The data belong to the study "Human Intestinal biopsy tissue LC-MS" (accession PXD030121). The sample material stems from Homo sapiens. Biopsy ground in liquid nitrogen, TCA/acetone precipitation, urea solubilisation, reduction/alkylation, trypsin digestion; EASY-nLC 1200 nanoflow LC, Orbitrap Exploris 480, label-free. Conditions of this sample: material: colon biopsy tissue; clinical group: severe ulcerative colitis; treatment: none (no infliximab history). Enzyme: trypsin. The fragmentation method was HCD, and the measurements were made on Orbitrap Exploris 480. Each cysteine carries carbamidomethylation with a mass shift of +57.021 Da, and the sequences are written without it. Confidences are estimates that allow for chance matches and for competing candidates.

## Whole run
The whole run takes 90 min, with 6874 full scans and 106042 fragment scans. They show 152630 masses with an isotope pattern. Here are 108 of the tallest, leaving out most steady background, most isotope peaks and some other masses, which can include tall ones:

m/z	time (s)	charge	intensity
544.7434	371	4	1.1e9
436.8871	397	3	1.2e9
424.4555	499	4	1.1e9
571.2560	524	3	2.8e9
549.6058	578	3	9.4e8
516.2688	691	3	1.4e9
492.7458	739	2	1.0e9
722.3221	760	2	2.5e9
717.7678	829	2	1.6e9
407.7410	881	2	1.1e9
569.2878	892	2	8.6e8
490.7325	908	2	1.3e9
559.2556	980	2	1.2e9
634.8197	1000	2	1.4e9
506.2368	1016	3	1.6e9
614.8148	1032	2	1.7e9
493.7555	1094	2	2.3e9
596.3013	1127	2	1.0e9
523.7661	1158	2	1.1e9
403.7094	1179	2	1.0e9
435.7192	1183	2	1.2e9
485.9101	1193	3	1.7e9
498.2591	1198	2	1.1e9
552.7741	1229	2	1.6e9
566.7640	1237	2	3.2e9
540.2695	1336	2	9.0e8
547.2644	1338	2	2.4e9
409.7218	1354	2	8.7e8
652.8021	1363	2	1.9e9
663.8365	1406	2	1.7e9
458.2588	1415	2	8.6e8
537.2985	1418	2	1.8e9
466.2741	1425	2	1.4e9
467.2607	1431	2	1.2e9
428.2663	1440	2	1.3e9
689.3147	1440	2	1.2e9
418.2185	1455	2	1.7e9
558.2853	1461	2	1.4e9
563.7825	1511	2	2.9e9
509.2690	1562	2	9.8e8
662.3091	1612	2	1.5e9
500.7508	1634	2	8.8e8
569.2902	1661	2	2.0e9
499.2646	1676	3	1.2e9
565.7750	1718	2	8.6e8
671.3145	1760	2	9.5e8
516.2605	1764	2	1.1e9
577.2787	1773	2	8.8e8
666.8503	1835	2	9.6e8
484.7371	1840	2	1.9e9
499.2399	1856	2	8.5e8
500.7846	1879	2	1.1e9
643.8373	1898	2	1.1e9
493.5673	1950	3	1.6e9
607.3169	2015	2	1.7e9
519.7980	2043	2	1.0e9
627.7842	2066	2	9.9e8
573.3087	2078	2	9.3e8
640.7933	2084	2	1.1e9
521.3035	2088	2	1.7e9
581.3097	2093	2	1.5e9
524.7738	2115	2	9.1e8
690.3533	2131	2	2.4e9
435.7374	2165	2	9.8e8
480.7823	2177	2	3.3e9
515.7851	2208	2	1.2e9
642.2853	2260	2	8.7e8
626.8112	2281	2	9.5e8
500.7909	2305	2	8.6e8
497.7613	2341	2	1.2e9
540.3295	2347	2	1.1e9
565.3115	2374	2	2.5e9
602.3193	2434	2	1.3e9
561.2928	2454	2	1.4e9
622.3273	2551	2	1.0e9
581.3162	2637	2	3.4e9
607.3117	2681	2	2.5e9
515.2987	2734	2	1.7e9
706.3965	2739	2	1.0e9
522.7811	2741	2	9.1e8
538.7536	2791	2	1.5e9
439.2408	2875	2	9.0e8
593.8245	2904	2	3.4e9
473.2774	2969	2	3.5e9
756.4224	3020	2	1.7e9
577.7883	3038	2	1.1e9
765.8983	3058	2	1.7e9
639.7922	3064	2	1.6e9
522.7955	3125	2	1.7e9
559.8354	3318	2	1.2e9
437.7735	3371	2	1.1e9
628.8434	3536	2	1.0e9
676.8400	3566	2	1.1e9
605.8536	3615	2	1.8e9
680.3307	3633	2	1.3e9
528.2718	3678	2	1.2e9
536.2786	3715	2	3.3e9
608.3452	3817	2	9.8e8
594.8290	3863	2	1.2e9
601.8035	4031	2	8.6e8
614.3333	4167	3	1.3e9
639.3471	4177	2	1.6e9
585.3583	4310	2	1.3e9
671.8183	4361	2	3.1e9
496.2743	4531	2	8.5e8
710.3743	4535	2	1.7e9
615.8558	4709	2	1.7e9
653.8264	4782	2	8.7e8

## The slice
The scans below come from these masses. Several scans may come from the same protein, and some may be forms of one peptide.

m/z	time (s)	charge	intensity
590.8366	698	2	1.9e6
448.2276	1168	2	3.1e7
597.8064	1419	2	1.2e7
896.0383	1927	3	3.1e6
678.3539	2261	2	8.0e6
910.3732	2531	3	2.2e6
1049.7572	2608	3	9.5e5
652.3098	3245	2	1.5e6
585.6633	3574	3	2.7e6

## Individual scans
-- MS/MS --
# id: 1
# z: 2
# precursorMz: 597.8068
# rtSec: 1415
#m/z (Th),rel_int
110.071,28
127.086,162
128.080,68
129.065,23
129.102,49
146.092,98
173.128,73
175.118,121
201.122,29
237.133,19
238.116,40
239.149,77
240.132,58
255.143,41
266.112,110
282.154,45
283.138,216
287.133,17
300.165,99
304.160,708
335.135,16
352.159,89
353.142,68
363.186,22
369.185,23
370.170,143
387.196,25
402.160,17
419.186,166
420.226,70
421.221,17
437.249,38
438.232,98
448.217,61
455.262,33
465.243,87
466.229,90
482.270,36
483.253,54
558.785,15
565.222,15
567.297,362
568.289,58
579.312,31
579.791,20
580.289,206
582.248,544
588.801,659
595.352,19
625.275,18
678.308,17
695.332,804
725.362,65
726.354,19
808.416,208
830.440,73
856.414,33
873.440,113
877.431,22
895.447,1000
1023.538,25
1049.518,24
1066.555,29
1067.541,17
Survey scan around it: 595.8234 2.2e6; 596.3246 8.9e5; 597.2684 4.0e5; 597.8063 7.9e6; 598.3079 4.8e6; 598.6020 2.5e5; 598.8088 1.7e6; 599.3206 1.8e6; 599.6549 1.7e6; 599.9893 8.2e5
Annotation:
* 173.128 = internal SI-CO
* 175.118 = y1
* 201.122 = internal SI
* 282.154 = b2-H2O
* 283.138 = b2-NH3
* 287.133 = y2-NH3
* 300.165 = b2
* 304.160 = y2
* 369.185 = b3-H2O
* 370.170 = b3-NH3
* 387.196 = b3
* 402.160 = y3-NH3
* 419.186 = y3
* 482.270 = b4-H2O
* 483.253 = b4-NH3
* 565.222 = y4-NH3
* 582.248 = y4
* 588.801 = parent-H2O++
* 595.352 = b5-H2O
* 678.308 = y5-NH3
* 695.332 = y5
* 808.416 = y6
* 873.440 = b7-H2O
* 877.431 = y7-H2O
* 895.447 = y7
* 1049.518 = y8-NH3
* 1066.555 = y8
Assignment: QK[+43.0058]SILYDER (0.90)

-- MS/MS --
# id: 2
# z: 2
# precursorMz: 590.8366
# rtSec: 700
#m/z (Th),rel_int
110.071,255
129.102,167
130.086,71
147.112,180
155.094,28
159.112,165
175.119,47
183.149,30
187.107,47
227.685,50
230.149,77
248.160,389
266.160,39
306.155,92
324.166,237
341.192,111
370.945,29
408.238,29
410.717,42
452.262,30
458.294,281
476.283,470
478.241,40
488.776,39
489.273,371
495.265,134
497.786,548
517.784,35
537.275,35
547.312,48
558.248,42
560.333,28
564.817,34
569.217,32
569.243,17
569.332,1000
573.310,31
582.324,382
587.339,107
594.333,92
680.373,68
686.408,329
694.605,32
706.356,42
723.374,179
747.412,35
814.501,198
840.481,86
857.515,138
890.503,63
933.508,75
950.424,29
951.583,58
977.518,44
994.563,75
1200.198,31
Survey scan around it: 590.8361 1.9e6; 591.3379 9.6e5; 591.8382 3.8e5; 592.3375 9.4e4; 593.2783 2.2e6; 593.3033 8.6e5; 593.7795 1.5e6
Annotation:
* 110.071 = imm H
* 129.102 = y1-H2O
* 130.086 = y1-NH3
* 147.112 = y1
* 159.112 = a2
* 187.107 = b2
* 230.149 = y2-H2O
* 248.160 = y2
* 306.155 = b3-H2O
* 324.166 = b3
* 410.717 = b7++
* 458.294 = y4
* 478.241 = b4-NH3
* 488.776 = y8-H2O++
* 489.273 = y8-NH3++
* 495.265 = b4
* 497.786 = y8++
* 517.784 = b9++
* 537.275 = internal HK[+43.0058]VE
* 569.332 = y5-H2O
* 582.324 = parent-NH3++
* 587.339 = y5
* 594.333 = b5
* 686.408 = y6
* 706.356 = b6-NH3
* 723.374 = b6
* 840.481 = y7-NH3
* 857.515 = y7
* 933.508 = b8
* 994.563 = y8
Assignment: SVHK[+43.0058]VEPITK (0.90)

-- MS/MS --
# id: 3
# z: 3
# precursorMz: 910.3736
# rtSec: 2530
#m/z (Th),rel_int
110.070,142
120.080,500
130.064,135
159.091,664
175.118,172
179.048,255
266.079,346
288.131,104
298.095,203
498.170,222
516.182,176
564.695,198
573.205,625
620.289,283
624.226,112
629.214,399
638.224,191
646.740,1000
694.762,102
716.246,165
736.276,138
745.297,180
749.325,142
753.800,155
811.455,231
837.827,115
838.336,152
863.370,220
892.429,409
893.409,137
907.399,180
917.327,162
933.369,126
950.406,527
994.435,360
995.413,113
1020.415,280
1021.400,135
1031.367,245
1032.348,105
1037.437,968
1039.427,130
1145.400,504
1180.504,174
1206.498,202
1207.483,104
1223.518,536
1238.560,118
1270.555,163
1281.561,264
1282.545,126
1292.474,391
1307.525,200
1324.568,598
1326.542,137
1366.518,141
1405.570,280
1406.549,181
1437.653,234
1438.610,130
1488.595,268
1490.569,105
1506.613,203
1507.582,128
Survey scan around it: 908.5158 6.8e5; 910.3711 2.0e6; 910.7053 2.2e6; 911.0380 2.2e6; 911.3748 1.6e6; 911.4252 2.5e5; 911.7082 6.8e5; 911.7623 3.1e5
Annotation:
* 110.070 = imm H
* 120.080 = imm F
* 159.091 = imm W
* 175.118 = y1
* 288.131 = internal TW
* 298.095 = b2
* 498.170 = b4
* 516.182 = b9++
* 564.695 = b10-NH3++
* 573.205 = b10++
* 620.289 = y4
* 629.214 = b5
* 638.224 = b11-NH3++
* 646.740 = b11++
* 694.762 = b12-NH3++
* 716.246 = b6
* 745.297 = b13-NH3++
* 749.325 = y5
* 753.800 = b13++
* 837.827 = b14-H2O++
* 838.336 = b14-NH3++
* 863.370 = y6
* 917.327 = b8
* 933.369 = y7-NH3
* 950.406 = y7
* 1020.415 = y8-NH3
* 1031.367 = b9
* 1037.437 = y8
* 1145.400 = b10
* 1206.498 = y9-NH3
* 1223.518 = y9
* 1292.474 = b11
* 1307.525 = y10-NH3
* 1324.568 = y10
* 1405.570 = b12
* 1437.653 = y11
* 1488.595 = b13-H2O
* 1506.613 = b13
Assignment: HCAEMSSNNNFLTWSSNECNK[+43.0058]R (0.90)

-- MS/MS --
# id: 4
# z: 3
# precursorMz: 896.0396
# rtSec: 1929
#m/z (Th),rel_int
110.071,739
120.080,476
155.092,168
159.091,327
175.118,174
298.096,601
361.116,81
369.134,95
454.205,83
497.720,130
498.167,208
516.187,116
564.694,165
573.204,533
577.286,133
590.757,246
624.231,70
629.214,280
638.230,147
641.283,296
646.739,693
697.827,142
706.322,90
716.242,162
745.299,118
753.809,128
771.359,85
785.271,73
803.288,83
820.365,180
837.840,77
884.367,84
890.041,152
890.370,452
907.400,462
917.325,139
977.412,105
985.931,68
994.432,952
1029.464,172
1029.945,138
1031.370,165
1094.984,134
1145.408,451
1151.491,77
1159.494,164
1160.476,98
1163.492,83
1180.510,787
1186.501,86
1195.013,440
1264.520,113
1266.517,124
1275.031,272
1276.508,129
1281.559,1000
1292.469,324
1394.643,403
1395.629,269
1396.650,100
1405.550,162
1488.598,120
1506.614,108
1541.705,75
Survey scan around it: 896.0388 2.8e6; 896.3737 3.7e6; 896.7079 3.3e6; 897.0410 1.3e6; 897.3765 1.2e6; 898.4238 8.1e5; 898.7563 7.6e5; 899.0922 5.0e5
Relative to scan 3, the neutral mass is about 43.00 Da lighter. Shared peaks include that scan's b10, b10++, b11, b11++, b12, b13, b13++ and y1. Shifted by that mass: that scan's y4 to 577.286, y5 to 706.322, y6 to 820.365, y7 to 907.400, y8 to 994.432.
Annotation:
* 110.071 = imm H
* 120.080 = imm F
* 159.091 = imm W
* 175.118 = y1
* 298.096 = b2
* 361.116 = internal CAE
* 369.134 = b3
* 454.205 = y7++
* 497.720 = y8++
* 498.167 = b4
* 516.187 = b9++
* 564.694 = b10-NH3++
* 573.204 = b10++
* 577.286 = y4
* 590.757 = y9++
* 629.214 = b5
* 638.230 = b11-NH3++
* 641.283 = y10++
* 646.739 = b11++
* 697.827 = y11++
* 706.322 = y5
* 716.242 = b6
* 745.299 = b13-NH3++
* 753.809 = b13++
* 771.359 = y12++
* 785.271 = b7-H2O
* 803.288 = b7
* 820.365 = y6
* 837.840 = b14-H2O++
* 890.041 = parent-H2O+++
* 890.370 = b15++
* 907.400 = y7
* 917.325 = b8
* 977.412 = y8-NH3
* 985.931 = y16++
* 994.432 = y8
* 1029.464 = y17++
* 1031.370 = b9
* 1094.984 = y18++
* 1145.408 = b10
* 1159.494 = y19++
* 1163.492 = y9-NH3
* 1180.510 = y9
* 1186.501 = y20-NH3++
* 1195.013 = y20++
* 1264.520 = y10-NH3
* 1266.517 = y21-NH3++
* 1275.031 = y21++
* 1281.559 = y10
* 1292.469 = b11
* 1394.643 = y11
* 1405.550 = b12
* 1488.598 = b13-H2O
* 1506.614 = b13
* 1541.705 = y12
Assignment: HCAEMSSNNNFLTWSSNECNKR (0.99)

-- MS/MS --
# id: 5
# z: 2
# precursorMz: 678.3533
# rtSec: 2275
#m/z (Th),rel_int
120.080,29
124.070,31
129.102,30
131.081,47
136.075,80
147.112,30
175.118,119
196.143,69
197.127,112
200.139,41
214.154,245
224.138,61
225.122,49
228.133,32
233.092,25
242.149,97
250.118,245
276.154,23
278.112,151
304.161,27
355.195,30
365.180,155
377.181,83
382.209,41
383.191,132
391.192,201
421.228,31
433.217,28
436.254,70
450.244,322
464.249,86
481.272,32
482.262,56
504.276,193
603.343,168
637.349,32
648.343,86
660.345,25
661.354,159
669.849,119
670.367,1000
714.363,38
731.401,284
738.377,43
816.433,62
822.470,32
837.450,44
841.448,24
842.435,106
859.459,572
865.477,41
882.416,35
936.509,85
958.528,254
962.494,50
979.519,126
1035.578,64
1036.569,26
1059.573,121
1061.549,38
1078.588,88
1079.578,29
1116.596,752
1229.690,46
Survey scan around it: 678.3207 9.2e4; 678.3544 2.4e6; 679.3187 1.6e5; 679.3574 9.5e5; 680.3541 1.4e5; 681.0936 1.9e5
Annotation:
* 120.080 = imm F
* 129.102 = y1-H2O
* 136.075 = imm Y
* 147.112 = y1
* 250.118 = a2
* 276.154 = y2
* 278.112 = b2
* 377.181 = b3
* 637.349 = y5
* 865.477 = y7
* 962.494 = y8-NH3
* 979.519 = y8
* 1061.549 = y9-NH3
* 1078.588 = y9
Assignment: NYVNGK[+43.0058]TFLEK (0.40)

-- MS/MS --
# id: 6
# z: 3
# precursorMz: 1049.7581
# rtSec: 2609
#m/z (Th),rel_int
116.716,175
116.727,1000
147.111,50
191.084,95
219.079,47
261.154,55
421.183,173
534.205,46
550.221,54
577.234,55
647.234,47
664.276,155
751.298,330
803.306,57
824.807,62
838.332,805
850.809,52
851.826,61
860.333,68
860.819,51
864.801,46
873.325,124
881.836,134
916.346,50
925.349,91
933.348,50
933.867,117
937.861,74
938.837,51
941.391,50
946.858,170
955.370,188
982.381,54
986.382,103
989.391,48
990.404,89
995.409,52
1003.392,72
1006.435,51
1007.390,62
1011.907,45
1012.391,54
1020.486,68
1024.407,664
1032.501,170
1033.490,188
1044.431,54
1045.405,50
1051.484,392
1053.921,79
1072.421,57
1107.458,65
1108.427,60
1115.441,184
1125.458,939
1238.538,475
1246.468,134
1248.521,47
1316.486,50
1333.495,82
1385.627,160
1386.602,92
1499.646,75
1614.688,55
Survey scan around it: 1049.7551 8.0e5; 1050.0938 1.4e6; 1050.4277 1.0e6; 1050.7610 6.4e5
Annotation:
* 147.111 = y1
* 191.084 = a2
* 219.079 = b2
* 261.154 = y2
* 421.183 = y3
* 550.221 = y4
* 647.234 = y5-NH3
* 664.276 = y5
* 751.298 = y6
* 824.807 = b15++
* 838.332 = y7
* 873.325 = b16-NH3++
* 881.836 = b16++
* 946.858 = b17-NH3++
* 955.370 = b17++
* 986.382 = b9
* 1003.392 = b18-NH3++
* 1007.390 = y8-NH3
* 1011.907 = b18++
* 1024.407 = y8
* 1053.921 = b19-NH3++
* 1072.421 = y18-H2O++
* 1107.458 = y9-H2O
* 1108.427 = y9-NH3
* 1115.441 = b10
* 1125.458 = y9
* 1238.538 = y10
* 1246.468 = b11
* 1316.486 = b12-NH3
* 1333.495 = b12
* 1499.646 = y12
Assignment: SMGGNK[+43.0058]HCAEMSSNNNFLTWSSNECNK (0.90)

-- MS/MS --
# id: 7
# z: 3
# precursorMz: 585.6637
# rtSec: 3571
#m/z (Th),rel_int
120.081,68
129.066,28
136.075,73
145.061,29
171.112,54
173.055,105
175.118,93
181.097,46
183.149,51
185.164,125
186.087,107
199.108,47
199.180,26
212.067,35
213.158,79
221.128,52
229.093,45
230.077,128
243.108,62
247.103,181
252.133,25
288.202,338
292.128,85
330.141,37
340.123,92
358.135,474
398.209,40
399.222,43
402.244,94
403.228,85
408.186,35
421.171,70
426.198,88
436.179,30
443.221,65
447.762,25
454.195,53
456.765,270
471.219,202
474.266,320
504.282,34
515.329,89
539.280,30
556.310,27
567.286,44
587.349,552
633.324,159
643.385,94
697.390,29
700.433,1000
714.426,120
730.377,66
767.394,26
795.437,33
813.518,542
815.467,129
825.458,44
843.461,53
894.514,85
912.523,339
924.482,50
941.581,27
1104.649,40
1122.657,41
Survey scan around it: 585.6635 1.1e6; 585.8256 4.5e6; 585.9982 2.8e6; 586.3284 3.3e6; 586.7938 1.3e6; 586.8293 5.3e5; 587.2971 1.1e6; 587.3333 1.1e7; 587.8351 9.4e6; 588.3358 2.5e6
Annotation:
* 136.075 = imm Y
* 175.118 = y1
* 185.164 = a2
* 213.158 = b2
* 402.244 = y3
* 421.171 = internal YQE
* 447.762 = y8-H2O++
* 456.765 = y8++
* 504.282 = b4
* 515.329 = y4
* 633.324 = b5
* 643.385 = y5
* 697.390 = y6-NH3
* 714.426 = y6
* 730.377 = b6
* 815.467 = y7
* 825.458 = b7-H2O
* 843.461 = b7
* 894.514 = y8-H2O
* 912.523 = y8
* 1104.649 = y10-H2O
* 1122.657 = y10
Assignment: LVYQEPIPTAQLVQR (0.99)

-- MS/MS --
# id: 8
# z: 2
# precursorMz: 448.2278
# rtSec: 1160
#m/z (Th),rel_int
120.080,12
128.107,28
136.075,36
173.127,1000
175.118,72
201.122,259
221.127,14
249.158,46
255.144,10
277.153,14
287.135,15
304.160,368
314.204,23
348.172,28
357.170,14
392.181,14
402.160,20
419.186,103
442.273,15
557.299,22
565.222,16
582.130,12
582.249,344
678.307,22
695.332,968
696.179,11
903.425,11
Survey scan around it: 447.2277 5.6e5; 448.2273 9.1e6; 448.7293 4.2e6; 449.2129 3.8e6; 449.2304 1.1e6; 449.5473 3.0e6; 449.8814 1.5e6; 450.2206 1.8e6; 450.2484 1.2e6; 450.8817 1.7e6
Against scan 1, this peptide measures about 299.16 Da lighter. Recurring here: scan 1's y1, y2, y3, y4 and y5.
Annotation:
* 136.075 = imm Y
* 173.127 = a2
* 175.118 = y1
* 201.122 = b2
* 249.158 = internal LY-CO
* 277.153 = internal LY
* 287.135 = y2-NH3
* 304.160 = y2
* 314.204 = b3
* 348.172 = y5++
* 392.181 = internal LYD
* 402.160 = y3-NH3
* 419.186 = y3
* 565.222 = y4-NH3
* 582.249 = y4
* 678.307 = y5-NH3
* 695.332 = y5
Assignment: SILYDER (0.99)

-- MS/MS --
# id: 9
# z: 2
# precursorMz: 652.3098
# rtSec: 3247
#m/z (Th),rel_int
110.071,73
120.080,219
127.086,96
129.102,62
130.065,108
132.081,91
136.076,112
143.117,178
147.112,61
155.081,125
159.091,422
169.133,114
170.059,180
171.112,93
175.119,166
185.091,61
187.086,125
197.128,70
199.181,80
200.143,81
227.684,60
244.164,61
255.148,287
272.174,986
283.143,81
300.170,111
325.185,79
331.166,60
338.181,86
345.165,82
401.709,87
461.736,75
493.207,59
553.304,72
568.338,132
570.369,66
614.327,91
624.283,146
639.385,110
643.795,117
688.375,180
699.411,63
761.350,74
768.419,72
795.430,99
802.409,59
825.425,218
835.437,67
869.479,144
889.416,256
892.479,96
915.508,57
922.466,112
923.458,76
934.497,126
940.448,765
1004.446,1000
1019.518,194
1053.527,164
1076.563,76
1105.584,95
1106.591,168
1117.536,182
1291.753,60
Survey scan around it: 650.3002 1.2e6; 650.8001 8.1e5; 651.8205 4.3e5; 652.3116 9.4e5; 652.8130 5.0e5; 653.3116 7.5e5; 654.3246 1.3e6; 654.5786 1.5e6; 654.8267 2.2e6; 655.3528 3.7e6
Annotation:
* 136.076 = imm Y
* 159.091 = imm W
* 175.119 = y1
* 272.174 = a2
* 300.170 = b2
* 338.181 = y2
* 614.327 = y4
* 643.795 = parent-NH3++
* 761.350 = y5
* 825.425 = y7-CH4SO
* 889.416 = y7
* 940.448 = y8-CH4SO
* 1004.446 = y8
* 1053.527 = y9-CH4SO
* 1117.536 = y9
Assignment: WIDGAM[+15.9949]YLYR (0.99)

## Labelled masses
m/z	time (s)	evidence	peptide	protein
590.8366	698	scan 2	SVHK[+43.0058]VEPITK	PSMA2
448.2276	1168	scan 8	SILYDER	PSMA2
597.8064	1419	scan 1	QK[+43.0058]SILYDER	PSMA2
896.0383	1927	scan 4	HCAEMSSNNNFLTWSSNECNKR	REG4
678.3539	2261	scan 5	NYVNGK[+43.0058]TFLEK (only a guess)	PSMA2, if the peptide is right
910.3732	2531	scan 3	HCAEMSSNNNFLTWSSNECNK[+43.0058]R	REG4
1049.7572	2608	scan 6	SMGGNK[+43.0058]HCAEMSSNNNFLTWSSNECNK	REG4
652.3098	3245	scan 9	WIDGAM[+15.9949]YLYR	REG4
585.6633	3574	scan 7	LVYQEPIPTAQLVQR	PSMA2

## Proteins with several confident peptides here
- Scans 1, 2, 7 and 8: 4 peptides of Proteasome subunit alpha type-2 (PSMA2, P25787). These scans cover residues 52-70 and 99-113 of its 234 residues. Scan 5 may belong here too.
- Scans 3, 4, 6 and 9: 3 peptides of Regenerating islet-derived protein 4 (REG4, Q9BYZ8). These scans cover residues 107-116 and 122-149 of its 158 residues.